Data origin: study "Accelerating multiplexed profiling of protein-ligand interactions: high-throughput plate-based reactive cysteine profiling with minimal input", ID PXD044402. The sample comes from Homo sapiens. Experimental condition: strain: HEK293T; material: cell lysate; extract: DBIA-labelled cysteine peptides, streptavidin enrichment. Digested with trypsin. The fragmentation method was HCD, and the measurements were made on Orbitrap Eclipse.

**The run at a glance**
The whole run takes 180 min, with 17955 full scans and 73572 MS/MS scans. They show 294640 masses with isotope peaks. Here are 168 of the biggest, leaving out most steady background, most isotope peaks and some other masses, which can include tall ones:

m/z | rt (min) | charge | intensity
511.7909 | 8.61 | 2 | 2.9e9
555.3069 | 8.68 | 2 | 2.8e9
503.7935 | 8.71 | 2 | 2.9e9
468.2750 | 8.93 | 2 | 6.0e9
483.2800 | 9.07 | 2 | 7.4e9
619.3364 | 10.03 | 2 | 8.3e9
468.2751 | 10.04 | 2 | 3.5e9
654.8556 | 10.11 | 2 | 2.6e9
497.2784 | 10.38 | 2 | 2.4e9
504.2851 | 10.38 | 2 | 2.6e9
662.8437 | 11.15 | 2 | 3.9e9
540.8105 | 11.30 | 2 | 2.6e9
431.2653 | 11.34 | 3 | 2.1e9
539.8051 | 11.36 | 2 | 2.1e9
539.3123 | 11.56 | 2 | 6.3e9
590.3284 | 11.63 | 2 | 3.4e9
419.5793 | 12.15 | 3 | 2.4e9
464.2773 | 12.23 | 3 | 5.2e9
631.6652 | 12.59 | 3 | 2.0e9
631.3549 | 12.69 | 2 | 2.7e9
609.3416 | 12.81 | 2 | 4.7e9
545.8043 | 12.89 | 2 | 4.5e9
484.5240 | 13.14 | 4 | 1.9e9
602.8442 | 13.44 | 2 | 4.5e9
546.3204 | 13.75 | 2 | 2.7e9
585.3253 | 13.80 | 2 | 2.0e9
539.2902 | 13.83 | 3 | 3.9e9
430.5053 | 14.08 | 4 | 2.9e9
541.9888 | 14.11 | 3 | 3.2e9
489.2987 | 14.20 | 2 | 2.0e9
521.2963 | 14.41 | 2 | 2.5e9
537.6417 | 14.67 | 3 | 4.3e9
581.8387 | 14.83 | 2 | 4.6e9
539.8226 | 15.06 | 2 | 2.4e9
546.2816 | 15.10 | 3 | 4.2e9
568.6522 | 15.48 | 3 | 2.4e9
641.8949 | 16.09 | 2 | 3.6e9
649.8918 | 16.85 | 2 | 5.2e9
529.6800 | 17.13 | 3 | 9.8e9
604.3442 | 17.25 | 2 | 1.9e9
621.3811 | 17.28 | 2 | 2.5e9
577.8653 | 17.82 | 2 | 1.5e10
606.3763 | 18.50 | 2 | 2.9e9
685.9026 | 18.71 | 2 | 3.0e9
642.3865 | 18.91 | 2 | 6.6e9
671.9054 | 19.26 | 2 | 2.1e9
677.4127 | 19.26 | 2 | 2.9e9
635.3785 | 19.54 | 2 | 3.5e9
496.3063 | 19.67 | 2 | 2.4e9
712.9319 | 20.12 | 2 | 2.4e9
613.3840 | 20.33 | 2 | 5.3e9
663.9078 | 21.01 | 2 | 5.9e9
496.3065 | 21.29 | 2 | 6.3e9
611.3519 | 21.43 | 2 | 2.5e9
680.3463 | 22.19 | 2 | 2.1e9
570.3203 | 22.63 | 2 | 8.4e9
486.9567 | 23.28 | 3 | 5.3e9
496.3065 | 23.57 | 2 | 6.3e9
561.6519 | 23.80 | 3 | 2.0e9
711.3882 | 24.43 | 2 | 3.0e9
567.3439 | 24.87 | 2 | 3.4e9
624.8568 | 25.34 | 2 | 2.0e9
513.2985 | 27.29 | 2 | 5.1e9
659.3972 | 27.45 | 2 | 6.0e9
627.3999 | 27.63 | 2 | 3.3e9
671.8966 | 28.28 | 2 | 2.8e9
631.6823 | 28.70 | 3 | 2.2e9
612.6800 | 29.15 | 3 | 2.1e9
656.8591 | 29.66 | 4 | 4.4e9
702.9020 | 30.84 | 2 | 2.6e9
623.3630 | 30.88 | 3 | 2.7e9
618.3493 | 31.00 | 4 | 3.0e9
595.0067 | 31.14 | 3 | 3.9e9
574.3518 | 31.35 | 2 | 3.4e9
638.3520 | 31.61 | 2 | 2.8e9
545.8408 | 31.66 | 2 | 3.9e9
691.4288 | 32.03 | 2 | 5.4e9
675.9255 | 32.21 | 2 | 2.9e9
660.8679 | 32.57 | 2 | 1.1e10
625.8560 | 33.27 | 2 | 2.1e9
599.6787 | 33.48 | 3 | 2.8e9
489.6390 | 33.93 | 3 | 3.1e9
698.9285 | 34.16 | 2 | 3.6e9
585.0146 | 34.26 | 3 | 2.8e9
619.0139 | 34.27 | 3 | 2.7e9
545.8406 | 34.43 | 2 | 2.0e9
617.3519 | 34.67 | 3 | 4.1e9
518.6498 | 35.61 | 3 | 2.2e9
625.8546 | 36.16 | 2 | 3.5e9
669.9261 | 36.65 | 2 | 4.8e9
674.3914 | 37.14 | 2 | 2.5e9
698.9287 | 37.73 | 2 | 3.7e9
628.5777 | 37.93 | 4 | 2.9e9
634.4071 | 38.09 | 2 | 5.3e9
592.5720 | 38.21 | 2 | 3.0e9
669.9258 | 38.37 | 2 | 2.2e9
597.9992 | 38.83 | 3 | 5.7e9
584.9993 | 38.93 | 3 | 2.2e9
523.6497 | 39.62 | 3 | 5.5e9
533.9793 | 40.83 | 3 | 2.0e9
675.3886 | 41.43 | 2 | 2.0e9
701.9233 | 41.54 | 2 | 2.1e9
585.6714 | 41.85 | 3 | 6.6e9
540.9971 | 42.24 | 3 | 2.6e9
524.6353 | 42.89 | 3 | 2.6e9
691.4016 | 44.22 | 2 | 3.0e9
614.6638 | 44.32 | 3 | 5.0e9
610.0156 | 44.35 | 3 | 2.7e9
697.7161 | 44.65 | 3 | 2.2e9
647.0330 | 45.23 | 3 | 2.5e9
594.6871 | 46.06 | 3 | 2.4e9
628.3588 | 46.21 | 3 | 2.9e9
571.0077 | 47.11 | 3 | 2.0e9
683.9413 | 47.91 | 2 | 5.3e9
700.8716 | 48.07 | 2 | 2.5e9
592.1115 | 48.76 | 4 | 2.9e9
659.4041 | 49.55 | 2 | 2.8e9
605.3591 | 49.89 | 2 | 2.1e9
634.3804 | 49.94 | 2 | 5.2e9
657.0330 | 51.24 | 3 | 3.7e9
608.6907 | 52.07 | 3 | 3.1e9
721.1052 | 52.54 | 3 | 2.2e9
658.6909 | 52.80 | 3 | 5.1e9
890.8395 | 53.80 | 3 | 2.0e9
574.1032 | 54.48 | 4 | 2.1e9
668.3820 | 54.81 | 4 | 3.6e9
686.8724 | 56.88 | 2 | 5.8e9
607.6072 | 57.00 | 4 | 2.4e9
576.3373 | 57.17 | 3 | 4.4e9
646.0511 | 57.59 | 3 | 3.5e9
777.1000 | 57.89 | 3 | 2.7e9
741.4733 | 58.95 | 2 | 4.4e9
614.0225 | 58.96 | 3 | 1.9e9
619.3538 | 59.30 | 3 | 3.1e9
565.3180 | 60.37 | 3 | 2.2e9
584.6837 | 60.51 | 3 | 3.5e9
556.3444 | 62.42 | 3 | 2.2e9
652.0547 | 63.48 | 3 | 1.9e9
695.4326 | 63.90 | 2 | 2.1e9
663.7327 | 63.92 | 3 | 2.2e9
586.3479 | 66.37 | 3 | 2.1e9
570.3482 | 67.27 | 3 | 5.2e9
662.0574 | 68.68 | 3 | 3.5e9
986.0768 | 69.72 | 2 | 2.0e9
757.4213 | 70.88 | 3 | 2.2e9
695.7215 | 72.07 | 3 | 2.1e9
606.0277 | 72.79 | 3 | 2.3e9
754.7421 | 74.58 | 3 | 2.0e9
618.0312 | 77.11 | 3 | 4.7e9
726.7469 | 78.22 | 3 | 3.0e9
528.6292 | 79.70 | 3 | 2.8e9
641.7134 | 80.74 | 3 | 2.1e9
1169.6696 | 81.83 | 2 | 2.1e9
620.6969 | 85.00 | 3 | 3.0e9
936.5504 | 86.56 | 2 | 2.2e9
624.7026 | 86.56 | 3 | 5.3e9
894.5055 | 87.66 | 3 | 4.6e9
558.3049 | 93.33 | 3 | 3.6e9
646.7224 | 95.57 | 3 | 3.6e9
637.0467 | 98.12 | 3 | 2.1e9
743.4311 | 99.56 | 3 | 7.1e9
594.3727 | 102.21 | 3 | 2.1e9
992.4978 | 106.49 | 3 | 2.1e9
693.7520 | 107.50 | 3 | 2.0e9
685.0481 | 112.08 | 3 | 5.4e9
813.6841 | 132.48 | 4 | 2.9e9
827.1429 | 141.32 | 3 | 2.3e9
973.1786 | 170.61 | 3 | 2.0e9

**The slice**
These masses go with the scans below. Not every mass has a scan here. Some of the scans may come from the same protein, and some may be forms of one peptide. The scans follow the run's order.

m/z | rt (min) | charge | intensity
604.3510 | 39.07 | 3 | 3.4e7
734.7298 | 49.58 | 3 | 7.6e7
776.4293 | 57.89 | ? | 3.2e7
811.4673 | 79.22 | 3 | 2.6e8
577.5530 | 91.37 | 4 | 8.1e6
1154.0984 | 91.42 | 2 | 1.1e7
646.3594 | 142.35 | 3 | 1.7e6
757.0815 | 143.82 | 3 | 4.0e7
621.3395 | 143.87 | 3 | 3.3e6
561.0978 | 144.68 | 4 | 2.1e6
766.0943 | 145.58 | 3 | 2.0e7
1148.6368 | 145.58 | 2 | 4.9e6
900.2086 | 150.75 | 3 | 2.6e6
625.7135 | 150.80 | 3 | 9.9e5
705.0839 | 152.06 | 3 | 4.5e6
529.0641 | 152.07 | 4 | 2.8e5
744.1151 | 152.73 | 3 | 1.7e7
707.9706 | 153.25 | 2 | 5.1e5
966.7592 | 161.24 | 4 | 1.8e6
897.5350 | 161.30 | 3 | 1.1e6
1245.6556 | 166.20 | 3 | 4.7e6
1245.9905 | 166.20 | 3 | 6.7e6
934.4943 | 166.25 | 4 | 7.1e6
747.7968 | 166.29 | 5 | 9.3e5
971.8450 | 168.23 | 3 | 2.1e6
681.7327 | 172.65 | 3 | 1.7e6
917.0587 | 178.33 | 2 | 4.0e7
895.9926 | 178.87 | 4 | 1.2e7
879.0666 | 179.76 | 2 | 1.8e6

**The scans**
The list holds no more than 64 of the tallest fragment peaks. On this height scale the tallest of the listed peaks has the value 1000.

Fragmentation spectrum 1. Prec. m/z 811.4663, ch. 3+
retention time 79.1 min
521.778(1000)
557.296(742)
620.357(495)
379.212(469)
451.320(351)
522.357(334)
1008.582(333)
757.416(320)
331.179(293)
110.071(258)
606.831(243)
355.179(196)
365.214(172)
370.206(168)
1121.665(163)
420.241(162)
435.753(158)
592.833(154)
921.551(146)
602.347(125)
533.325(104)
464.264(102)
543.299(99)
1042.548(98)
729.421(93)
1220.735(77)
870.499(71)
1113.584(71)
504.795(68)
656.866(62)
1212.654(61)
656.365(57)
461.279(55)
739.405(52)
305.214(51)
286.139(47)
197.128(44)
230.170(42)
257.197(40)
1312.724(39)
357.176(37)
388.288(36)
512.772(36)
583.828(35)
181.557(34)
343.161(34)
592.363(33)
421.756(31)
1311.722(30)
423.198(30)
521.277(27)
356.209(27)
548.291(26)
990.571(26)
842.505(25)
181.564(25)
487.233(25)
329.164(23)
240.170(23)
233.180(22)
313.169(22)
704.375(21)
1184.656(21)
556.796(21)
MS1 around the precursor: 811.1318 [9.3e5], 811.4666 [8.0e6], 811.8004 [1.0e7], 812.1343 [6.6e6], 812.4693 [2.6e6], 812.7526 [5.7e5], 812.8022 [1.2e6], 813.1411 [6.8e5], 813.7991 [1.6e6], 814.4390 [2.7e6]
Fragment ions: y5 = 921.551, y5++ = 461.279, y6 = 1008.582, y6++ = 504.795, y7 = 1121.665, y8 = 1220.735, y6-H2O = 990.571, immonium H = 110.071, cleaved tag = 305.214
Top candidate: [TMTpro]-QHLEPFVGVLSSHFK[TMTpro]V [tentative]
Protein: Ubiquitin carboxyl-terminal hydrolase 47 (USP47, Q96K76), if the peptide is right

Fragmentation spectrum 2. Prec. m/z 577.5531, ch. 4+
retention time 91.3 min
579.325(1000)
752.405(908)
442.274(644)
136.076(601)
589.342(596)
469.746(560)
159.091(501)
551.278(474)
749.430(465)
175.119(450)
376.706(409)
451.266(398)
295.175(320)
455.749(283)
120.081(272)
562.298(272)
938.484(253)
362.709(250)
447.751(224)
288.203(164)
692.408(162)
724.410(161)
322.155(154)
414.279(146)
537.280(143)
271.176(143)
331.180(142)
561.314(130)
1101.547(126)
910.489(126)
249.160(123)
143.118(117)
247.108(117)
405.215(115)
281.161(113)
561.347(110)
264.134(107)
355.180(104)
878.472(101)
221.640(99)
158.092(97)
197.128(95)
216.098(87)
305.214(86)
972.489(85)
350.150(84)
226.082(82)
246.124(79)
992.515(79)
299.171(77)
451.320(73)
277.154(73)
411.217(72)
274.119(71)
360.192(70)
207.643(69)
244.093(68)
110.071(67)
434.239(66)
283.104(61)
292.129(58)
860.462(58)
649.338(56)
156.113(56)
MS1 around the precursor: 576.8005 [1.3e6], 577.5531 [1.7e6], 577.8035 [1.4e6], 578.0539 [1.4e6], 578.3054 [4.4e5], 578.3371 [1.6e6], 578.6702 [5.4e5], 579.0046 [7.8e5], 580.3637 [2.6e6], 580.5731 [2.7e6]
Fragment ions: y1 = 175.119, y2 = 288.203, y3 = 451.266, y4 = 579.325, y5 = 692.408, y6 = 749.430, y7 = 878.472, y8 = 992.515, b1 = 442.274, b1++ = 221.640, b2 = 589.342, b2++ = 295.175, b3 = 752.405, b3++ = 376.706, b4 = 938.484, b4++ = 469.746, b5 = 1101.547, b5++ = 551.278, y1-NH3 = 158.092, y2-NH3 = 271.176, y3-NH3 = 434.239, y4-H2O = 561.314, y4-NH3 = 562.298, y7-H2O = 860.462, b7-H2O++ = 649.338, a1 = 414.279, a2 = 561.347, a3 = 724.410, a4 = 910.489, int. TN = 216.098, int. NE-H2O = 226.082, int. NE = 244.093, int. YL-CO = 249.160, int. QY-CO = 264.134, int. YL = 277.154, int. QY = 292.129, int. GIQ = 299.171, int. YW-CO = 322.155, int. YW = 350.150, int. IQY = 405.215, immonium H = 110.071, immonium F = 120.081, immonium Y = 136.076, immonium W = 159.091, cleaved tag = 305.214
Top candidate: [TMTpro]-HFYWYLTNEGIQYLR [firm]
Protein: Small ribosomal subunit protein eS10 (RPS10, P46783)

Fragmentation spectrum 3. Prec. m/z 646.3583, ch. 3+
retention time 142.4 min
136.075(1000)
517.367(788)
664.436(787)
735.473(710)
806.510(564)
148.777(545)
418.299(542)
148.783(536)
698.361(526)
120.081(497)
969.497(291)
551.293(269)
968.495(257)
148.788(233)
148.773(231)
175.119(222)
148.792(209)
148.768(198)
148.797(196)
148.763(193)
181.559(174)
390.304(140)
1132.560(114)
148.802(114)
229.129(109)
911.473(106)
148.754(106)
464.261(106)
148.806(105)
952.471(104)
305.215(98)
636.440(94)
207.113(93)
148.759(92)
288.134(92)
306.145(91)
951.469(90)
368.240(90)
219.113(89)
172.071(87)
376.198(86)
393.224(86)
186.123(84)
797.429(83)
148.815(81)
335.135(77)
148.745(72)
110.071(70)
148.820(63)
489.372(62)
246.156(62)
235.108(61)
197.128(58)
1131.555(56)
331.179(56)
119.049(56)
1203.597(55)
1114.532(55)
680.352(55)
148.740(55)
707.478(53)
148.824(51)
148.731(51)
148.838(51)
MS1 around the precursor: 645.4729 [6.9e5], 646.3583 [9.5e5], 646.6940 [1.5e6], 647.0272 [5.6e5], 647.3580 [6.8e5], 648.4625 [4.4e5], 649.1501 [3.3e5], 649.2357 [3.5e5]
Fragment ions: y1 = 175.119, y2 = 246.156, y3 = 393.224, y4 = 464.261, y5 = 551.293, y6 = 698.361, y7 = 797.429, y8 = 911.473, y9 = 968.495, y10 = 1131.555, b1 = 418.299, b2 = 517.367, b3 = 664.436, b4 = 735.473, b5 = 806.510, y2-NH3 = 229.129, y3-NH3 = 376.198, y6-H2O = 680.352, y9-NH3 = 951.469, y10-NH3 = 1114.532, a1 = 390.304, a2 = 489.372, a3 = 636.440, a4 = 707.478, int. GN = 172.071, int. AY-CO = 207.113, int. FA = 219.113, int. AY = 235.108, int. AAY = 306.145, int. YGN = 335.135, immonium F = 120.081, immonium Y = 136.075, cleaved tag = 305.215, y9-NH3 iso1 = 952.471, y9 iso1 = 969.497
Top candidate: [TMTpro]-LVFAAYGNVFSAFAR [firm]
Protein: WD repeat-containing protein 36 (WDR36, Q8NI36)

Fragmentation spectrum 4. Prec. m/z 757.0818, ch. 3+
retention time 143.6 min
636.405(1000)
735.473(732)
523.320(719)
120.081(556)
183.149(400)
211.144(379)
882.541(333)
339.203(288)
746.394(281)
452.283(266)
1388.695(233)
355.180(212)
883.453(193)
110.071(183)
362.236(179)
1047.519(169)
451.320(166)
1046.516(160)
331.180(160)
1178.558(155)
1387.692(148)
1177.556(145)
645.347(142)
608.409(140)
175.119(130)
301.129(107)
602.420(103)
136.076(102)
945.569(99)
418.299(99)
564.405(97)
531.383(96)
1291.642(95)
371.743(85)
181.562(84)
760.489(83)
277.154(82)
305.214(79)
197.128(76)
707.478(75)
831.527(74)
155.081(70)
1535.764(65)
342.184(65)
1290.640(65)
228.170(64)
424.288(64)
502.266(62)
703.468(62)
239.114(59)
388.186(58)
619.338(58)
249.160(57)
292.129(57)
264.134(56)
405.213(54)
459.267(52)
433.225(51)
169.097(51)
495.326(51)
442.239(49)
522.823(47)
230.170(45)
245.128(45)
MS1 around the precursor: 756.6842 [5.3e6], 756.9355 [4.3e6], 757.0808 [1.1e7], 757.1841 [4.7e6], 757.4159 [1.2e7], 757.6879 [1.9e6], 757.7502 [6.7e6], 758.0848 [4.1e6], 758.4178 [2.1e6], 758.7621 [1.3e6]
Fragment ions: y1 = 175.119, y4 = 459.267, y5 = 645.347, y6 = 746.394, y7 = 883.453, y8 = 1046.516, y9 = 1177.556, y10 = 1290.640, y11 = 1387.692, b1 = 452.283, b2 = 523.320, b3 = 636.405, b4 = 735.473, b5 = 882.541, y4-NH3 = 442.239, y7-H2O++ = 433.225, a1 = 424.288, a2 = 495.326, a3 = 608.409, a4 = 707.478, int. PL-CO = 183.149, int. PL = 211.144, int. HT = 239.114, int. FP = 245.128, int. YH = 301.129, int. PLM = 342.184, immonium H = 110.071, immonium F = 120.081, immonium Y = 136.076, cleaved tag = 305.214, y8 iso1 = 1047.519, y9 iso1 = 1178.558, y10 iso1 = 1291.642, y11 iso1 = 1388.695
Top candidate: [TMTpro]-FALVFPLMYHTWNGIR [firm]
Protein: Succinate dehydrogenase cytochrome b560 subunit, mitochondrial (SDHC, Q99643)

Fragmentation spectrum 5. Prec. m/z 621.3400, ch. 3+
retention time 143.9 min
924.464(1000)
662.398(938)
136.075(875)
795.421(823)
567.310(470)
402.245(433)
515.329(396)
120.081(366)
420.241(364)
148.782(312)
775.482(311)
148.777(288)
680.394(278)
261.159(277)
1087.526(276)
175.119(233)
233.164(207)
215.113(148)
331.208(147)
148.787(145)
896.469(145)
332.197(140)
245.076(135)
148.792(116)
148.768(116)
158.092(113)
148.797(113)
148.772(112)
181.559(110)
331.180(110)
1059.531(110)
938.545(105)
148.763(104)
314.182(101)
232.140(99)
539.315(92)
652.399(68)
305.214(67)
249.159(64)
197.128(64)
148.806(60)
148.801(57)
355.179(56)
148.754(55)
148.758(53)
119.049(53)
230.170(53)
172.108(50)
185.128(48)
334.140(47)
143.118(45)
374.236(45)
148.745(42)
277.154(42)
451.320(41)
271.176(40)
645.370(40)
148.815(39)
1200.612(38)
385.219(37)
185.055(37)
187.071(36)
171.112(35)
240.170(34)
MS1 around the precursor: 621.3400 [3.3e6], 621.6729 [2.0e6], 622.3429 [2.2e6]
Fragment ions: y1 = 175.119, y2 = 232.140, y3 = 331.208, y4 = 402.245, y5 = 515.329, y6 = 662.398, y7 = 775.482, y8 = 938.545, b1 = 420.241, b2 = 567.310, b3 = 680.394, b4 = 795.421, b5 = 924.464, b6 = 1087.526, b7 = 1200.612, y1-NH3 = 158.092, y2-NH3 = 215.113, y3-NH3 = 314.182, y4-NH3 = 385.219, y6-NH3 = 645.370, a2 = 539.315, a3 = 652.399, a5 = 896.469, a6 = 1059.531, int. AV-CO = 143.118, int. AV = 171.112, int. LA = 185.128, int. FL-CO = 233.164, int. DE = 245.076, int. YI-CO = 249.159, int. FL = 261.159, int. YI = 277.154, int. FLA = 332.197, immonium F = 120.081, immonium Y = 136.075, cleaved tag = 305.214
Top candidate: [TMTpro]-DFLDEYIFLAVGR [firm]
Protein: ATP-dependent RNA helicase DDX3X (DDX3X, O00571) (or a close relative)

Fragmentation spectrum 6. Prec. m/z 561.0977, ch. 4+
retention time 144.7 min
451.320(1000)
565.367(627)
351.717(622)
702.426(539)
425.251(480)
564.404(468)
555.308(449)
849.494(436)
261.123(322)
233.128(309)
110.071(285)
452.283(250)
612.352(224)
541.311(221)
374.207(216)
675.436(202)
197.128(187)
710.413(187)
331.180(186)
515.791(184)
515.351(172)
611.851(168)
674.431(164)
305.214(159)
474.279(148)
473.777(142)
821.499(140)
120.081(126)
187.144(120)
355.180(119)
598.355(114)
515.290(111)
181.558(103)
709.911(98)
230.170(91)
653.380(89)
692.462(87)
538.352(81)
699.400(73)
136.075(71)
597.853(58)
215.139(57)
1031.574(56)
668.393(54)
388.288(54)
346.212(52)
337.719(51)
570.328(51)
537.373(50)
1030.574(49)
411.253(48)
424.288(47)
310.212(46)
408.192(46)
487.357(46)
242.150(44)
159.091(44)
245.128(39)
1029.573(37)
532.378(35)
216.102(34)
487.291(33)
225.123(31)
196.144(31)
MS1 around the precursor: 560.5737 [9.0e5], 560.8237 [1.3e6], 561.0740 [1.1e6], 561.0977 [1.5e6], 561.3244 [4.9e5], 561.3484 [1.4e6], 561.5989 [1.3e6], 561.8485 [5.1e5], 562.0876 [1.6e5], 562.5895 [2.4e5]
Fragment ions: y1 = 451.320, y2 = 564.404, y3 = 692.462, b1 = 452.283, b2 = 565.367, b3 = 702.426, b3++ = 351.717, b4 = 849.494, b4++ = 425.251, b5++ = 473.777, b6++ = 555.308, b7++ = 611.851, b8++ = 668.393, y3-NH3 = 675.436, b9-H2O++ = 709.911, a1 = 424.288, a2 = 537.373, a3 = 674.431, a4 = 821.499, int. LT-CO = 187.144, int. LT-H2O = 197.128, int. LT = 215.139, int. PY-CO = 233.128, int. LQ = 242.150, int. FP = 245.128, int. PY = 261.123, int. PYL = 374.207, int. FPY = 408.192, int. PYLL = 487.291, immonium H = 110.071, immonium F = 120.081, immonium Y = 136.075, cleaved tag = 305.214, b5++ iso1 = 474.279, b7++ iso1 = 612.352
Top candidate: [TMTpro]-FLHFPYLLTLQLK[TMTpro] [firm]
Protein: Ubiquitin carboxyl-terminal hydrolase 47 (USP47, Q96K76)

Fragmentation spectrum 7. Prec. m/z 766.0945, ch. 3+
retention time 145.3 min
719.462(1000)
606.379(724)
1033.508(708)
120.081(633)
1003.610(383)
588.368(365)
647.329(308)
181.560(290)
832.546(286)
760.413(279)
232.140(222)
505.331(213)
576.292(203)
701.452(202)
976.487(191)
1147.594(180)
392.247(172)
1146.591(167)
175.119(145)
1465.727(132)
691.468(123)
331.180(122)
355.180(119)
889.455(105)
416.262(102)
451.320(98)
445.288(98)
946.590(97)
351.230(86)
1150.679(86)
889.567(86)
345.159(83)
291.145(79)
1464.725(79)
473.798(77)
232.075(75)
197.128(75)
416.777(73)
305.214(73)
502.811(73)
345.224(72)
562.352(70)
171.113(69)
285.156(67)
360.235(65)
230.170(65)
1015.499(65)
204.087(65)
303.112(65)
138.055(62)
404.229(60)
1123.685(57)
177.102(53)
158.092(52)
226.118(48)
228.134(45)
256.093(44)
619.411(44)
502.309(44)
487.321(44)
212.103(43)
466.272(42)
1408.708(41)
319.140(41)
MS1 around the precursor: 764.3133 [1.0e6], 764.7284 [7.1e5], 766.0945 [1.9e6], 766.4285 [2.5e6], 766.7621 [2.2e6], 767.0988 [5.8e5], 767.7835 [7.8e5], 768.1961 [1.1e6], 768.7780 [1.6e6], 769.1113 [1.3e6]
Fragment ions: y1 = 175.119, y2 = 232.140, y3 = 345.224, y4 = 416.262, y5 = 576.292, y6 = 647.329, y7 = 760.413, y8 = 889.455, y9 = 976.487, y10 = 1033.508, y11 = 1146.591, y15 = 1464.725, b1 = 392.247, b2 = 505.331, b3 = 606.379, b4 = 719.462, b5 = 832.546, b6 = 889.567, b7 = 946.590, b8 = 1003.610, b9 = 1150.679, y1-NH3 = 158.092, y10-H2O = 1015.499, b2-H2O = 487.321, b3-H2O = 588.368, b4-H2O = 701.452, a4 = 691.468, int. IG = 171.113, int. IGG = 228.134, int. AC[Carbamidomethyl] = 232.075, int. IGGG = 285.156, int. AC[Carbamidomethyl]A = 303.112, int. GGGF = 319.140, int. LAC[Carbamidomethyl] = 345.159, immonium F = 120.081, cleaved tag = 305.214, y11 iso1 = 1147.594, y15 iso1 = 1465.727
Top candidate: [TMTpro]-SITIIGGGFLGSELAC[Carbamidomethyl]ALGR [firm]
Protein: Apoptosis-inducing factor 1, mitochondrial (AIFM1, O95831)

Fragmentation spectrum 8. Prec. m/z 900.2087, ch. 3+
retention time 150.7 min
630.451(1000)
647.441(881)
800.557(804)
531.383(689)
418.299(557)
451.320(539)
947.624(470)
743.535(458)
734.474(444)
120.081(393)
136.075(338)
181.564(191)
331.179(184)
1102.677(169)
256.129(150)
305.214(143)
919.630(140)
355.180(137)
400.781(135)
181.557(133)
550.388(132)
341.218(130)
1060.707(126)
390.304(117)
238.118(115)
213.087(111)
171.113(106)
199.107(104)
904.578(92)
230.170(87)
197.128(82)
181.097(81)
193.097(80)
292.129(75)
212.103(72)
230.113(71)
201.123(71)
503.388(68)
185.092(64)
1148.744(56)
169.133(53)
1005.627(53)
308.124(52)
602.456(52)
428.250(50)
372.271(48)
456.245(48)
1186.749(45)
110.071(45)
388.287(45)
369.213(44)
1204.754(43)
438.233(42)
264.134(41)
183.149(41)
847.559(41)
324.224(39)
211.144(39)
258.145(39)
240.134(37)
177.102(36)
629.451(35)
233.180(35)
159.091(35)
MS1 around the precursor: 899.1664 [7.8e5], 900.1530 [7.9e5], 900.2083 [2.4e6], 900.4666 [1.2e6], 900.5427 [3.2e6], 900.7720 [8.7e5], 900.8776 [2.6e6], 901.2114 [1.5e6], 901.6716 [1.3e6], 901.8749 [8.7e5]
Fragment ions: y1 = 451.320, y2 = 550.388, y3 = 647.441, y3++ = 324.224, y4 = 734.474, y5 = 847.559, y6 = 904.578, y7 = 1005.627, y8 = 1102.677, b1 = 418.299, b2 = 531.383, b3 = 630.451, b4 = 743.535, b5 = 800.557, b6 = 947.624, b7 = 1060.707, b9 = 1204.754, b9-H2O = 1186.749, a1 = 390.304, a2 = 503.388, a3 = 602.456, a6 = 919.630, int. PV-CO = 169.133, int. IG = 171.113, int. TP-H2O = 181.097, int. SP = 185.092, int. PV = 197.128, int. TP = 199.107, int. IS = 201.123, int. QT-H2O = 212.103, int. QT = 230.113, int. PTG-H2O = 238.118, int. ISG-H2O = 240.134, int. PTG = 256.129, int. ISG = 258.145, int. YQ-CO = 264.134, int. YQ = 292.129, int. SGY = 308.124, int. PTGL = 369.213, int. PTGLS = 456.245, immonium F = 120.081, immonium Y = 136.075, cleaved tag = 305.214
Top candidate: [TMTpro]-LIVIGFISGYQTPTGLSPVK[TMTpro] [firm]
Protein: Prostaglandin reductase 3 (PTGR3, Q8N4Q0)

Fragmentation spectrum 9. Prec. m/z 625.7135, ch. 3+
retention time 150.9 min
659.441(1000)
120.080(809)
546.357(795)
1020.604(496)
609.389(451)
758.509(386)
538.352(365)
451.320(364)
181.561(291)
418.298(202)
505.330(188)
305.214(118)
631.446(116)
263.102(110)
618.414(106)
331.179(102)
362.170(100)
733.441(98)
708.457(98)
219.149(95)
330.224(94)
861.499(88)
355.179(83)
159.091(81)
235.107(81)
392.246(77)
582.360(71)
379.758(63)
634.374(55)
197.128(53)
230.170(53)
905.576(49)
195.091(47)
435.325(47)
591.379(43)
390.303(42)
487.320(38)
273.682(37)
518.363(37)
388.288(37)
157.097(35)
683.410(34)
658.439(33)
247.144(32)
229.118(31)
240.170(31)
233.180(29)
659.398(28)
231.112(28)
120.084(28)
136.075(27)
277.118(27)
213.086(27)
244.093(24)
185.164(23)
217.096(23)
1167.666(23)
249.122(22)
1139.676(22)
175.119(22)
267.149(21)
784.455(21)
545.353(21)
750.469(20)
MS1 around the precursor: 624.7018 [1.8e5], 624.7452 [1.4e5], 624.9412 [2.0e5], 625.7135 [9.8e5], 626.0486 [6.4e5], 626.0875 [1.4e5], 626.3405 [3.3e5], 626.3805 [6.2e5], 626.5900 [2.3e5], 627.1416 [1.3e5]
Fragment ions: y1 = 451.320, y2 = 538.352, y3 = 609.389, y4 = 708.457, b1 = 418.298, b2 = 546.357, b3 = 659.441, b4 = 758.509, b5 = 905.576, b6 = 1020.604, b7 = 1167.666, y3-H2O = 591.379, a1 = 390.303, a2 = 518.363, a3 = 631.446, a7 = 1139.676, int. VF-CO = 219.149, int. FD-CO = 235.107, int. VF = 247.144, int. FD = 263.102, int. VFD = 362.170, immonium F = 120.080, cleaved tag = 305.214
Top candidate: [TMTpro]-LQIVFDFVASK[TMTpro] [firm]
Protein: FAS-associated factor 1 (FAF1, Q9UNN5)

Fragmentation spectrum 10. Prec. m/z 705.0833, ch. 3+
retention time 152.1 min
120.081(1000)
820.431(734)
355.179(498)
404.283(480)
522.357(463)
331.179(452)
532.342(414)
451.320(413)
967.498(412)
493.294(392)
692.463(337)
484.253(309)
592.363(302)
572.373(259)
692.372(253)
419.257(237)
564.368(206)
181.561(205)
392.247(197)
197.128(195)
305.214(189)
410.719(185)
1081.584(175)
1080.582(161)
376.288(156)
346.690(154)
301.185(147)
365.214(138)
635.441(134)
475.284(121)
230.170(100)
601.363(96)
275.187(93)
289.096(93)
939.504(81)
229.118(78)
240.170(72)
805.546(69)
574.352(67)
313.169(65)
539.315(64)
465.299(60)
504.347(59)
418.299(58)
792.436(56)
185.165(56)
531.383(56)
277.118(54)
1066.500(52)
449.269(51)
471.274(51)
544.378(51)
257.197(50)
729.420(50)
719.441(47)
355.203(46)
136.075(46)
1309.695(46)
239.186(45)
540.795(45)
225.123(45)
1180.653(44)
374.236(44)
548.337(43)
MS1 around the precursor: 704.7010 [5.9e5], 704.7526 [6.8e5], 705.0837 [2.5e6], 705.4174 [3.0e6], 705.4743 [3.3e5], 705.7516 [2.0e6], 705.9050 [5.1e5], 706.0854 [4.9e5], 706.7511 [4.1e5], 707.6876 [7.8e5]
Fragment ions: y1 = 451.320, y2 = 522.357, y3 = 635.441, y4 = 692.463, y5 = 805.546, b1 = 419.257, b2 = 532.342, b3 = 692.372, b4 = 820.431, b5 = 967.498, b6 = 1080.582, a2 = 504.347, a4 = 792.436, a5 = 939.504, int. VE = 229.118, int. C[Carbamidomethyl]Q = 289.096, immonium F = 120.081, cleaved tag = 305.214, b6 iso1 = 1081.584
Top candidate: [TMTpro]-NIC[Carbamidomethyl]QFLVEIGLAK[TMTpro] [firm]
Protein: Eukaryotic translation initiation factor 1 (EIF1, P41567)

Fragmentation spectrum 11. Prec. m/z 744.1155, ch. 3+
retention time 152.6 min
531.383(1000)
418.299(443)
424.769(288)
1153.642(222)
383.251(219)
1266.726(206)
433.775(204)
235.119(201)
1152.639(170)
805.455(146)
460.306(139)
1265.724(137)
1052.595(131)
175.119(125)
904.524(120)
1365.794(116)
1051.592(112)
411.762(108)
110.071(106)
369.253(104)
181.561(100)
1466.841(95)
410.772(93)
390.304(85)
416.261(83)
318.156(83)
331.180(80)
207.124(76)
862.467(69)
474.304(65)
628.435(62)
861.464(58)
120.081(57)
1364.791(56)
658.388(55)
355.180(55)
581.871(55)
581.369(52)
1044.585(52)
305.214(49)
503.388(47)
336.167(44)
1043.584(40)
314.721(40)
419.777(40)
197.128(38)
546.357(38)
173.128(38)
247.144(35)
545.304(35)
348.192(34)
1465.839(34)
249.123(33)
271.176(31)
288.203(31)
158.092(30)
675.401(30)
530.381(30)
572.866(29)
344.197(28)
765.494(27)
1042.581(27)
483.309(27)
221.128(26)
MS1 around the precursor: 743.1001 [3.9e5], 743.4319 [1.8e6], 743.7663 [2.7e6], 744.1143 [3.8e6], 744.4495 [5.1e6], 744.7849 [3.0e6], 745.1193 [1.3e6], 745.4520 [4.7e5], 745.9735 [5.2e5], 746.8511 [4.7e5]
Fragment ions: y1 = 175.119, y2 = 288.203, y3 = 416.261, y4 = 545.304, y5 = 658.388, y6 = 805.455, y7 = 904.524, y8 = 1051.592, y9 = 1152.639, y10 = 1265.724, y11 = 1364.791, y12 = 1465.839, b1 = 418.299, b2 = 531.383, b3 = 628.435, b4 = 765.494, b4++ = 383.251, b5++ = 433.775, b6++ = 483.309, y1-NH3 = 158.092, y2-NH3 = 271.176, b5-H2O++ = 424.769, b6-H2O++ = 474.304, b8-H2O++ = 581.369, a1 = 390.304, a2 = 503.388, int. PH-CO = 207.124, int. TF-CO = 221.128, int. PH = 235.119, int. FV = 247.144, int. TF = 249.123, int. PHT-H2O = 318.156, int. PHT = 336.167, int. TFV = 348.192, immonium H = 110.071, immonium F = 120.081, cleaved tag = 305.214, b8-H2O++ iso1 = 581.871, y8 iso1 = 1052.595, y9 iso1 = 1153.642, y10 iso1 = 1266.726
Top candidate: [TMTpro]-LIPHTVLTFVFLEQLR [firm]
Protein: Mitochondrial dicarboxylate carrier (SLC25A10, Q9UBX3)

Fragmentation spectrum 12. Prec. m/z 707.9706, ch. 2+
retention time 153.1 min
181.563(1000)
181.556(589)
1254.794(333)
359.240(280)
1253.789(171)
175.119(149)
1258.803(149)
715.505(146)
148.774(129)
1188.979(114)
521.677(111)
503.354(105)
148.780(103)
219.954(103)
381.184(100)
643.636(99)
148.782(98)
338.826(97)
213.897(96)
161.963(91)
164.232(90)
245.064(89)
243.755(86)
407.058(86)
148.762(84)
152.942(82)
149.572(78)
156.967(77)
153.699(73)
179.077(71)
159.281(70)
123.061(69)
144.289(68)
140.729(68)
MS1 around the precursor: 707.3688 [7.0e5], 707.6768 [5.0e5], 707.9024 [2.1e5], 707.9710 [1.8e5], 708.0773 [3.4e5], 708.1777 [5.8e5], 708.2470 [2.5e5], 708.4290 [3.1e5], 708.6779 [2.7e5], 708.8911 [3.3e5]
Fragment ions: y1 = 175.119, y3 = 359.240, b2 = 503.354, b4 = 715.505
Top candidate: [TMTpro]-VVLVLIDALR [speculative] or [TMTpro]-VVIVLIDALR [speculative]
Leucine and isoleucine cannot be told apart here.
Protein: GPI ethanolamine phosphate transferase 2, catalytic subunit (PIGG, Q5H8A4) (or a close relative), if the peptide is right

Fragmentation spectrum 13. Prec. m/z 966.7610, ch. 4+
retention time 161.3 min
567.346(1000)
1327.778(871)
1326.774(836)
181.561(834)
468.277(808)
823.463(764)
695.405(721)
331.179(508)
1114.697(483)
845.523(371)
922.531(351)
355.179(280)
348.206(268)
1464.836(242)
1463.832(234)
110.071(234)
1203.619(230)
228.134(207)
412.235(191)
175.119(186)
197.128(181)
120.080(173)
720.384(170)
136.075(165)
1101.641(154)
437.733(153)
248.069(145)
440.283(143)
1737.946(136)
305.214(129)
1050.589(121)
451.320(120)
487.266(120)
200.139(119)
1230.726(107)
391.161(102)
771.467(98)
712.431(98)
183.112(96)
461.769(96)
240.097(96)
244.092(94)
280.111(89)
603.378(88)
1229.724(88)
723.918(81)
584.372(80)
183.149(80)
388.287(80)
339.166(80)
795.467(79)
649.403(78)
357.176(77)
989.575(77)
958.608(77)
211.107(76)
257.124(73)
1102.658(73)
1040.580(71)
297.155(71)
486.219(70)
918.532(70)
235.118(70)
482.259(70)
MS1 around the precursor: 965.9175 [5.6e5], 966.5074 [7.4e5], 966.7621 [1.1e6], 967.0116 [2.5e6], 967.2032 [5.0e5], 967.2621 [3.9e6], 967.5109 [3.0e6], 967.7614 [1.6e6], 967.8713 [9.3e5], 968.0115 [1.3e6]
Fragment ions: y1 = 175.119, y5 = 649.403, y7 = 845.523, y8 = 958.608, y10 = 1114.697, y11 = 1229.724, y12 = 1326.774, y13 = 1463.832, b1 = 468.277, b2 = 567.346, b3 = 695.405, b4 = 823.463, b5 = 922.531, b6 = 1050.589, a1 = 440.283, a4 = 795.467, int. PV = 197.128, int. VQ-CO = 200.139, int. VQ = 228.134, int. HP = 235.118, int. NE = 244.092, int. SC[Carbamidomethyl] = 248.069, int. QQ = 257.124, int. NEL-H2O = 339.166, int. IHP = 348.206, int. NEL = 357.176, int. FNE = 391.161, int. PDGVI = 482.259, int. NELE = 486.219, immonium H = 110.071, immonium F = 120.080, immonium Y = 136.075, cleaved tag = 305.214, y11 iso1 = 1230.726, y12 iso1 = 1327.778, y13 iso1 = 1464.836
Top candidate: [TMTpro]-YVQQVQVSC[Carbamidomethyl]FNELEVC[Carbamidomethyl]IHPDGVIPVLTFLR [firm]
Protein: NADH dehydrogenase [ubiquinone] iron-sulfur protein 3, mitochondrial (NDUFS3, O75489)

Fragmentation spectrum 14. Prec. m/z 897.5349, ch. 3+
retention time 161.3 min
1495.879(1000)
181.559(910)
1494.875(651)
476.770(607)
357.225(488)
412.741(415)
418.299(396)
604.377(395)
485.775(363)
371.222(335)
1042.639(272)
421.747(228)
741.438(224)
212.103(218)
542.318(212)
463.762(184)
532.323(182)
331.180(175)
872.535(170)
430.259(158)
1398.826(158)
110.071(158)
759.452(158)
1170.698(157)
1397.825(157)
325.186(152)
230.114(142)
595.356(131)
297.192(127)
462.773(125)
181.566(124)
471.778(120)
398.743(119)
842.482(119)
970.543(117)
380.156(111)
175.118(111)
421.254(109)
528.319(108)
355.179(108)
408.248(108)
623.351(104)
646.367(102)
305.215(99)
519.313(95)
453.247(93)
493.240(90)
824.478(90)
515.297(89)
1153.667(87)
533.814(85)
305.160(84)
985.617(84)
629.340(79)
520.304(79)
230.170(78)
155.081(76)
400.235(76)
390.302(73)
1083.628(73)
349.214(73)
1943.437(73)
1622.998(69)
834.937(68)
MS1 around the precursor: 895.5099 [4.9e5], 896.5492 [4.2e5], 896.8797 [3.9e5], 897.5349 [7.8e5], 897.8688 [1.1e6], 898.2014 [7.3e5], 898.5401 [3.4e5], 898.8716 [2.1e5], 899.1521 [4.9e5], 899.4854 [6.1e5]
Fragment ions: y1 = 175.118, y4 = 532.323, y5 = 646.367, y6 = 759.452, y7 = 872.535, y8 = 985.617, y9 = 1042.639, y10 = 1170.698, y13 = 1397.825, y14 = 1494.875, b1 = 418.299, b2 = 604.377, b3 = 741.438, b3++ = 371.222, b4 = 842.482, b4++ = 421.747, b5 = 970.543, b5++ = 485.775, b6 = 1083.628, b6++ = 542.318, y2-NH3 = 305.160, y4-NH3 = 515.297, y5-NH3 = 629.340, y10-NH3 = 1153.667, b4-H2O = 824.478, b4-H2O++ = 412.741, b5-H2O++ = 476.770, a1 = 390.302, int. PG = 155.081, int. NP = 212.103, int. TQ = 230.114, int. LNP = 325.186, int. PGGLQ = 453.247, immonium H = 110.071, cleaved tag = 305.215, y13 iso1 = 1398.826, y14 iso1 = 1495.879
Top candidate: [TMTpro]-IWHTQLLPGGLQGLILNPIFR [firm]
Protein: General transcription factor IIH subunit 4 (GTF2H4, Q92759)

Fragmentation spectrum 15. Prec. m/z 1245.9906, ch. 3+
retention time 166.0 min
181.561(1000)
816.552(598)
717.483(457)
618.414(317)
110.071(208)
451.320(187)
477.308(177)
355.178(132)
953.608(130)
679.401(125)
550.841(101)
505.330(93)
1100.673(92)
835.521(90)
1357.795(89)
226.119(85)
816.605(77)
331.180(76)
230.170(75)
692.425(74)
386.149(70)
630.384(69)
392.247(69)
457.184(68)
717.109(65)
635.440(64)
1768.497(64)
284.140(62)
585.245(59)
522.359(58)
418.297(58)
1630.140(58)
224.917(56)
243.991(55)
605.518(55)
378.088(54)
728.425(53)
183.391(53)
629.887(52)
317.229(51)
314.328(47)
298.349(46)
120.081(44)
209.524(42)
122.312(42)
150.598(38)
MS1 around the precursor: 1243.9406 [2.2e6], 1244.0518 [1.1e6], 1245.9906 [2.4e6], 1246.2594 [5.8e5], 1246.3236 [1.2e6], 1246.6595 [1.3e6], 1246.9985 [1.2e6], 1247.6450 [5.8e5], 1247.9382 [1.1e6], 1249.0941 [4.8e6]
Fragment ions: y1 = 451.320, y2 = 522.359, y3 = 635.440, y5 = 835.521, b1 = 392.247, b2 = 505.330, b3 = 618.414, b4 = 717.483, b5 = 816.552, b6 = 953.608, b6++ = 477.308, b7 = 1100.673, b7++ = 550.841, b9 = 1357.795, b9++ = 679.401, int. PQ = 226.119, int. PW = 284.140, int. WAP = 355.178, int. PQC[Carbamidomethyl] = 386.149, int. APQC[Carbamidomethyl] = 457.184, int. PQC[Carbamidomethyl]AQ = 585.245, immonium H = 110.071, immonium F = 120.081
Top candidate: [TMTpro]-SLLVVHFWAPWAPQC[Carbamidomethyl]AQMNEVMAELAK[TMTpro] selected as M+1 [good]
Protein: Glutaredoxin-3 (GLRX3, O76003)

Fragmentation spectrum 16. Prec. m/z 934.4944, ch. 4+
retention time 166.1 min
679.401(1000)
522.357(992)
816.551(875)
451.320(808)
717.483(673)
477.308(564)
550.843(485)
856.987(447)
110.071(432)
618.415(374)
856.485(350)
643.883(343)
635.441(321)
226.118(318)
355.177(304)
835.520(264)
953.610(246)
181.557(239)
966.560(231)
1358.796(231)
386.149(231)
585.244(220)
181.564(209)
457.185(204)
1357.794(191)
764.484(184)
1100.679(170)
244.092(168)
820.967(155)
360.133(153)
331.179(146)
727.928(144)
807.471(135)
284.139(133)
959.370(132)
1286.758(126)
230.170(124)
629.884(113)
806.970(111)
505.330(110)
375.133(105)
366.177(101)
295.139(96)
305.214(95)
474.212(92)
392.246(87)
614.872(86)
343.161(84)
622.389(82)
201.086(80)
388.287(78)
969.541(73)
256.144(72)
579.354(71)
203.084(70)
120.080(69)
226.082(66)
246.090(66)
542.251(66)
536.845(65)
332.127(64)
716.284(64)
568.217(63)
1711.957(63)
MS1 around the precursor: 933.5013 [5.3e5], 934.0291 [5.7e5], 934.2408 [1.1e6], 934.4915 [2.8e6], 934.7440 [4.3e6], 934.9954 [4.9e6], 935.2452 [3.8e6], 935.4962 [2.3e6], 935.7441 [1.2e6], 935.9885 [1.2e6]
Fragment ions: y1 = 451.320, y2 = 522.357, y3 = 635.441, y4 = 764.484, y5 = 835.520, y6 = 966.560, b1 = 392.246, b2 = 505.330, b3 = 618.415, b4 = 717.483, b5 = 816.551, b6 = 953.610, b6++ = 477.308, b7 = 1100.679, b7++ = 550.843, b8 = 1286.758, b8++ = 643.883, b9 = 1357.794, b9++ = 679.401, b10++ = 727.928, b11++ = 820.967, b12 = 1711.957, b12++ = 856.485, int. AE = 201.086, int. MA = 203.084, int. NE-H2O = 226.082, int. PQ = 226.118, int. NE = 244.092, int. MN = 246.090, int. PW-CO = 256.144, int. PW = 284.139, int. MAE = 332.127, int. NEV = 343.161, int. WAP = 355.177, int. QC[Carbamidomethyl]A = 360.133, int. MNE = 375.133, int. PQC[Carbamidomethyl] = 386.149, int. APQC[Carbamidomethyl] = 457.185, int. HFWA = 542.251, int. PQC[Carbamidomethyl]AQ = 585.244, int. PQC[Carbamidomethyl]AQM = 716.284, immonium H = 110.071, immonium F = 120.080, cleaved tag = 305.214, b12++ iso1 = 856.987, b9 iso1 = 1358.796
Top candidate: [TMTpro]-SLLVVHFWAPWAPQC[Carbamidomethyl]AQMNEVMAELAK[TMTpro] [firm]
Protein: Glutaredoxin-3 (GLRX3, O76003)

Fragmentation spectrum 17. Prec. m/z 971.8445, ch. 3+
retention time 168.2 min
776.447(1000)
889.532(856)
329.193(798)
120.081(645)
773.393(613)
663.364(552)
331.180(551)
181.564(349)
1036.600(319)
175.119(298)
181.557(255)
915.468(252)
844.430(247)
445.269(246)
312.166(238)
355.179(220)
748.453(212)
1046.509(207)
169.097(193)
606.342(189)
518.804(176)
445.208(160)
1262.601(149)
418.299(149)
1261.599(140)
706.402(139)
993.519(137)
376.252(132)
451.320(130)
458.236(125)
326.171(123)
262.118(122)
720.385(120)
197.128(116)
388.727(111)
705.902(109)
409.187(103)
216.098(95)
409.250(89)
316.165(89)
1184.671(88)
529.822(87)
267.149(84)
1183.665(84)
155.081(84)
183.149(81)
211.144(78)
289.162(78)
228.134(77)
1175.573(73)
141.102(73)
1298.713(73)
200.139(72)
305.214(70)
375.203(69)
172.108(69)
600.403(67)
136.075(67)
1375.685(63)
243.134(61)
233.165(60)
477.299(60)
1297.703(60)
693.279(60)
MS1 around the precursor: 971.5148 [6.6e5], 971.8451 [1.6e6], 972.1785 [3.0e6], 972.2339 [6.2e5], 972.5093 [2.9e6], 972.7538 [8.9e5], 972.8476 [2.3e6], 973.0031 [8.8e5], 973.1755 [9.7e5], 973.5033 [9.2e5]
Fragment ions: y1 = 175.119, y3 = 329.193, y4 = 458.236, y7 = 773.393, y8 = 844.430, y9 = 915.468, y10 = 1046.509, y12 = 1261.599, b1 = 376.252, b2 = 477.299, b3 = 606.342, b4 = 663.364, b5 = 776.447, b6 = 889.532, b7 = 1036.600, b8 = 1183.665, b9 = 1297.703, y3-NH3 = 312.166, a5 = 748.453, int. AP-CO = 141.102, int. PG = 155.081, int. AP = 169.097, int. NL-CO = 200.139, int. SQ = 216.098, int. NL = 228.134, int. LE = 243.134, int. FN = 262.118, int. PAF = 316.165, int. FNL = 375.203, int. FFN = 409.187, int. PAFE = 445.208, immonium F = 120.081, cleaved tag = 305.214, b8 iso1 = 1184.671, y12 iso1 = 1262.601, b9 iso1 = 1298.713
Top candidate: [TMTpro]-ATEGILFFNLELSQMAAPAFEPGR [firm]
Protein: Exosome complex component RRP45 (EXOSC9, Q06265)

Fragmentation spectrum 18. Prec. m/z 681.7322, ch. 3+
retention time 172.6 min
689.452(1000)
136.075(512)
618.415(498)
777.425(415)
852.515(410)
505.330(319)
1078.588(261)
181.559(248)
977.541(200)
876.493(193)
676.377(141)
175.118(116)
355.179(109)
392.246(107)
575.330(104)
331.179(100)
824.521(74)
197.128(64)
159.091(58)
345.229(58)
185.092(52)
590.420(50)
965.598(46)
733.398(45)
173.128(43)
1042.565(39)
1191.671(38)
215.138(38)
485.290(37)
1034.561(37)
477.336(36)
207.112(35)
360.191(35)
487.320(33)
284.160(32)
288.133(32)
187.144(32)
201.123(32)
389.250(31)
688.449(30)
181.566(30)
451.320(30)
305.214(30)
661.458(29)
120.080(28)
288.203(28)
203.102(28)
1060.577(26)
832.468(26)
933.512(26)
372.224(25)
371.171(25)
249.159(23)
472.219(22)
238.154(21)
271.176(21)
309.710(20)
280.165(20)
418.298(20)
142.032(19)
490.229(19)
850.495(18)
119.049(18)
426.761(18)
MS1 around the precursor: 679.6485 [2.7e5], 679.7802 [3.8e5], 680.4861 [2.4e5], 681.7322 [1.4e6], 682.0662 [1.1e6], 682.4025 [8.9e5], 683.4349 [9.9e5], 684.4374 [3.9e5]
Fragment ions: y1 = 175.118, y2 = 288.203, y3 = 389.250, y4 = 575.330, y5 = 676.377, y6 = 777.425, y7 = 876.493, y8 = 977.541, y9 = 1078.588, y10 = 1191.671, b1 = 392.246, b2 = 505.330, b3 = 618.415, b4 = 689.452, b5 = 852.515, b6 = 965.598, y2-NH3 = 271.176, y3-NH3 = 372.224, y9-H2O = 1060.577, b2-H2O = 487.320, a2 = 477.336, a3 = 590.420, a4 = 661.458, a5 = 824.521, int. TV-CO = 173.128, int. TT-H2O = 185.092, int. LT-CO = 187.144, int. LT-H2O = 197.128, int. TV = 201.123, int. TT = 203.102, int. LT = 215.138, int. TW = 288.133, int. TTWT = 490.229, immonium Y = 136.075, immonium W = 159.091, cleaved tag = 305.214
Top candidate: [TMTpro]-SLIAYLTTVTTWTIR [firm]
Protein: Conserved oligomeric Golgi complex subunit 4 (COG4, Q9H9E3)

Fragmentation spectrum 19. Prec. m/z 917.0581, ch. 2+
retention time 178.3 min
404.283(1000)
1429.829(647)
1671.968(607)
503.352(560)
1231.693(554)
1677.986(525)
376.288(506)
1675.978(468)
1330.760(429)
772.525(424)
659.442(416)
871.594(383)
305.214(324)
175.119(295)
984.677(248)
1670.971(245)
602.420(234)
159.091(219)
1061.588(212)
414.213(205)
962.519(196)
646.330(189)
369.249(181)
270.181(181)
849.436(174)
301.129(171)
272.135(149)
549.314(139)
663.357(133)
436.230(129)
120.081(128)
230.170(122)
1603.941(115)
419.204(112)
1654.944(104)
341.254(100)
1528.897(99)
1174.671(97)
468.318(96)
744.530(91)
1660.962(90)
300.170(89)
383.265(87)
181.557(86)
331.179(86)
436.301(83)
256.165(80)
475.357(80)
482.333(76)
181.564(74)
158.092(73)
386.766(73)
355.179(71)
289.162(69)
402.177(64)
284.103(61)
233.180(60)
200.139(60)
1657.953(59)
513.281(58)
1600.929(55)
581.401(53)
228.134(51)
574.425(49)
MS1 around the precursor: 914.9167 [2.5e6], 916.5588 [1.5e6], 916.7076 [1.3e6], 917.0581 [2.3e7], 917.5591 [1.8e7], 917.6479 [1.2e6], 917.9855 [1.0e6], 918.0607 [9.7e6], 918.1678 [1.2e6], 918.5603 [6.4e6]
Fragment ions: y1 = 175.119, y2 = 289.162, y3 = 436.230, y4 = 549.314, y5 = 663.357, y6 = 849.436, y7 = 962.519, y8 = 1061.588, y9 = 1174.671, y10 = 1231.693, y11 = 1330.760, y12 = 1429.829, b1 = 404.283, b2 = 503.352, b3 = 602.420, b4 = 659.442, b5 = 772.525, b6 = 871.594, b7 = 984.677, y1-NH3 = 158.092, y2-NH3 = 272.135, y3-NH3 = 419.204, y5-NH3 = 646.330, a1 = 376.288, a2 = 475.357, a3 = 574.425, a5 = 744.530, int. NI-CO = 200.139, int. NI = 228.134, int. VVG = 256.165, int. VGI = 270.181, int. LW = 300.170, int. WN = 301.129, int. VVGI = 369.249, int. GIVL = 383.265, int. LWN = 414.213, int. VLWN = 513.281, immonium F = 120.081, immonium W = 159.091, cleaved tag = 305.214
Top candidate: [TMTpro]-VVVGIVLWNIFNR [firm]
Protein: Apoptosis-inducing factor 1, mitochondrial (AIFM1, O95831)

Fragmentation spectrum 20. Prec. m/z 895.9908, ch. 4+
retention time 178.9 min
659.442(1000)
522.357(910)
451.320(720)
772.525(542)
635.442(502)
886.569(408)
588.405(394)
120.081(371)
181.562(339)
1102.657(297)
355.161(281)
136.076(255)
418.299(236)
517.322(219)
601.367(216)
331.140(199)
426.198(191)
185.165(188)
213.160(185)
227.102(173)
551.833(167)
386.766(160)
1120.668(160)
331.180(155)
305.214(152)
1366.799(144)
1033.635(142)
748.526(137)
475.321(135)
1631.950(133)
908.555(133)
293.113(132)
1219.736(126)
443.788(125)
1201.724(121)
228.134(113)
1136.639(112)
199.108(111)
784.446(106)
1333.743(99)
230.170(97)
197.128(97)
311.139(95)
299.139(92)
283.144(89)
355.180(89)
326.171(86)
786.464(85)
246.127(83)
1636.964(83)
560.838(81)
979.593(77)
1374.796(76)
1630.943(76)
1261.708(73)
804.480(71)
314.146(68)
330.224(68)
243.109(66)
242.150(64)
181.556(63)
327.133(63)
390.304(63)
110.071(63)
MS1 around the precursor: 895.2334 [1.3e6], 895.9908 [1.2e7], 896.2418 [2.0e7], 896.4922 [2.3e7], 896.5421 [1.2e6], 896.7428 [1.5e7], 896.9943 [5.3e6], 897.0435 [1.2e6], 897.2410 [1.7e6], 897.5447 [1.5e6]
Fragment ions: y1 = 451.320, y2 = 522.357, y3 = 635.442, y4 = 748.526, y5 = 908.555, y6 = 979.593, y9 = 1333.743, b1 = 418.299, b2 = 475.321, b3 = 588.405, b4 = 659.442, b5 = 772.525, b6 = 886.569, b7 = 1033.635, b8 = 1120.668, b9 = 1219.736, b10 = 1366.799, b8-H2O = 1102.657, b9-H2O = 1201.724, a1 = 390.304, int. PE-CO = 199.108, int. PE = 227.102, int. LN = 228.134, int. IQ = 242.150, int. QN = 243.109, int. FY-CO = 283.144, int. YE = 293.113, int. YY-CO = 299.139, int. FY = 311.139, int. QNA = 314.146, int. YY = 327.133, int. PEQ = 355.161, int. APEQ = 426.198, immonium F = 120.081, immonium Y = 136.076, cleaved tag = 305.214
Top candidate: [TMTpro]-LGLALNFSVFYYEIQNAPEQAC[Carbamidomethyl]LLAK[TMTpro] [firm]
Protein: 14-3-3 protein eta (YWHAH, Q04917)

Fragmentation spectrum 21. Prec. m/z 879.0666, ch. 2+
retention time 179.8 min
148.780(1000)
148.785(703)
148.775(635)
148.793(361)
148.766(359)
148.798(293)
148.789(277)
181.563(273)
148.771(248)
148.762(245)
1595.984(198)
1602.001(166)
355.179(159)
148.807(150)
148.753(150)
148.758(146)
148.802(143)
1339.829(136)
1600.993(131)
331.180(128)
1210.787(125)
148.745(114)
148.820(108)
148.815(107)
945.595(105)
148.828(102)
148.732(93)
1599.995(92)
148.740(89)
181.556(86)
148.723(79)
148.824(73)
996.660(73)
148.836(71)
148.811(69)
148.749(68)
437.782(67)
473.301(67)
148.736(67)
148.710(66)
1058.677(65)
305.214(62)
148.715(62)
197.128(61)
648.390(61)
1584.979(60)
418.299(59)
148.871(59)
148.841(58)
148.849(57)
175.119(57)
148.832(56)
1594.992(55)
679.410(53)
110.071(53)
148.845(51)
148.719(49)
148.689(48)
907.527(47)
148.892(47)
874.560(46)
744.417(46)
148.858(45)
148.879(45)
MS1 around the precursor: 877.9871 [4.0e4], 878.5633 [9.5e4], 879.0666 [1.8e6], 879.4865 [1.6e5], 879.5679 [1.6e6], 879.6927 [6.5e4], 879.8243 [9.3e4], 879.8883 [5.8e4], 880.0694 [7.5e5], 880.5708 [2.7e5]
Fragment ions: y1 = 175.119, y9 = 996.660, y11 = 1210.787, y12 = 1339.829, b1 = 418.299, b3 = 648.390, b5 = 874.560, b6 = 945.595, b7 = 1058.677, cleaved tag = 305.214
Top candidate: [TMTpro]-LETILALLVALQR [good]
Protein: Lysine-specific demethylase 5C (KDM5C, P41229) (or a close relative)

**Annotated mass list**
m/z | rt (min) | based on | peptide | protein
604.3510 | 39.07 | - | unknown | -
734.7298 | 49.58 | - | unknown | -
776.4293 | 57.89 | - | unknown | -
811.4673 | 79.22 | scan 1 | [TMTpro]-QHLEPFVGVLSSHFK[TMTpro]V (only a guess) | USP47, if the peptide is right
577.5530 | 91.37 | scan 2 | [TMTpro]-HFYWYLTNEGIQYLR | RPS10
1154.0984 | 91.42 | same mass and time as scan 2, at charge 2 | [TMTpro]-HFYWYLTNEGIQYLR | RPS10
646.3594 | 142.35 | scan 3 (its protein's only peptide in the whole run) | [TMTpro]-LVFAAYGNVFSAFAR | WDR36 (rests on one peptide)
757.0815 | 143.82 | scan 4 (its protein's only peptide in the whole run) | [TMTpro]-FALVFPLMYHTWNGIR | SDHC (rests on one peptide)
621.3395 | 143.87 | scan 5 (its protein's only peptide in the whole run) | [TMTpro]-DFLDEYIFLAVGR | DDX3X (or a close relative) (rests on one peptide)
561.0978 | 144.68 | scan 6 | [TMTpro]-FLHFPYLLTLQLK[TMTpro] | USP47
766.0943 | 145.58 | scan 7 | [TMTpro]-SITIIGGGFLGSELAC[Carbamidomethyl]ALGR | AIFM1
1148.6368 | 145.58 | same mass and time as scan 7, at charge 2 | [TMTpro]-SITIIGGGFLGSELAC[Carbamidomethyl]ALGR | AIFM1
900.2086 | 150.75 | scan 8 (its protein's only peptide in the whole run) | [TMTpro]-LIVIGFISGYQTPTGLSPVK[TMTpro] | PTGR3 (rests on one peptide)
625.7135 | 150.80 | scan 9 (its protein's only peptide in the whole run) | [TMTpro]-LQIVFDFVASK[TMTpro] | FAF1 (rests on one peptide)
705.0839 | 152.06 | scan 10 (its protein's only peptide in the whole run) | [TMTpro]-NIC[Carbamidomethyl]QFLVEIGLAK[TMTpro] | EIF1 (rests on one peptide)
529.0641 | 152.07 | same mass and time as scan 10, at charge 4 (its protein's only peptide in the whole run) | [TMTpro]-NIC[Carbamidomethyl]QFLVEIGLAK[TMTpro] | EIF1 (rests on one peptide)
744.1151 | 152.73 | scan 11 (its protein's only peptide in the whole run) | [TMTpro]-LIPHTVLTFVFLEQLR | SLC25A10 (rests on one peptide)
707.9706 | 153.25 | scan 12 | [TMTpro]-VVLVLIDALR (only a guess) | PIGG (or a close relative), if the peptide is right
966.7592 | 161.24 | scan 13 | [TMTpro]-YVQQVQVSC[Carbamidomethyl]FNELEVC[Carbamidomethyl]IHPDGVIPVLTFLR | NDUFS3
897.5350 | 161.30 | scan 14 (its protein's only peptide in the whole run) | [TMTpro]-IWHTQLLPGGLQGLILNPIFR | GTF2H4 (rests on one peptide)
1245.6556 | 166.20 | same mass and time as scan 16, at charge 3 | [TMTpro]-SLLVVHFWAPWAPQC[Carbamidomethyl]AQMNEVMAELAK[TMTpro] | GLRX3
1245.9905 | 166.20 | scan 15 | [TMTpro]-SLLVVHFWAPWAPQC[Carbamidomethyl]AQMNEVMAELAK[TMTpro] selected as M+1 | GLRX3
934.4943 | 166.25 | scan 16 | [TMTpro]-SLLVVHFWAPWAPQC[Carbamidomethyl]AQMNEVMAELAK[TMTpro] | GLRX3
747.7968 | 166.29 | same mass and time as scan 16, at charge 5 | [TMTpro]-SLLVVHFWAPWAPQC[Carbamidomethyl]AQMNEVMAELAK[TMTpro] | GLRX3
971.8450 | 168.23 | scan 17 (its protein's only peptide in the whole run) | [TMTpro]-ATEGILFFNLELSQMAAPAFEPGR | EXOSC9 (rests on one peptide)
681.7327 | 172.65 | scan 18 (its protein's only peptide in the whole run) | [TMTpro]-SLIAYLTTVTTWTIR | COG4 (rests on one peptide)
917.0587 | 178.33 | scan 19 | [TMTpro]-VVVGIVLWNIFNR | AIFM1
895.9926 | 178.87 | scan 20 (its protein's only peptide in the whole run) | [TMTpro]-LGLALNFSVFYYEIQNAPEQAC[Carbamidomethyl]LLAK[TMTpro] | YWHAH (rests on one peptide)
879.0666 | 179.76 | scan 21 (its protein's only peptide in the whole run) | [TMTpro]-LETILALLVALQR | KDM5C (or a close relative) (rests on one peptide)

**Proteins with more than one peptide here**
- Scans 7 and 19: 2 peptides of Apoptosis-inducing factor 1, mitochondrial (AIFM1, O95831). These scans cover residues 302-321 and 572-584 of its 613 residues.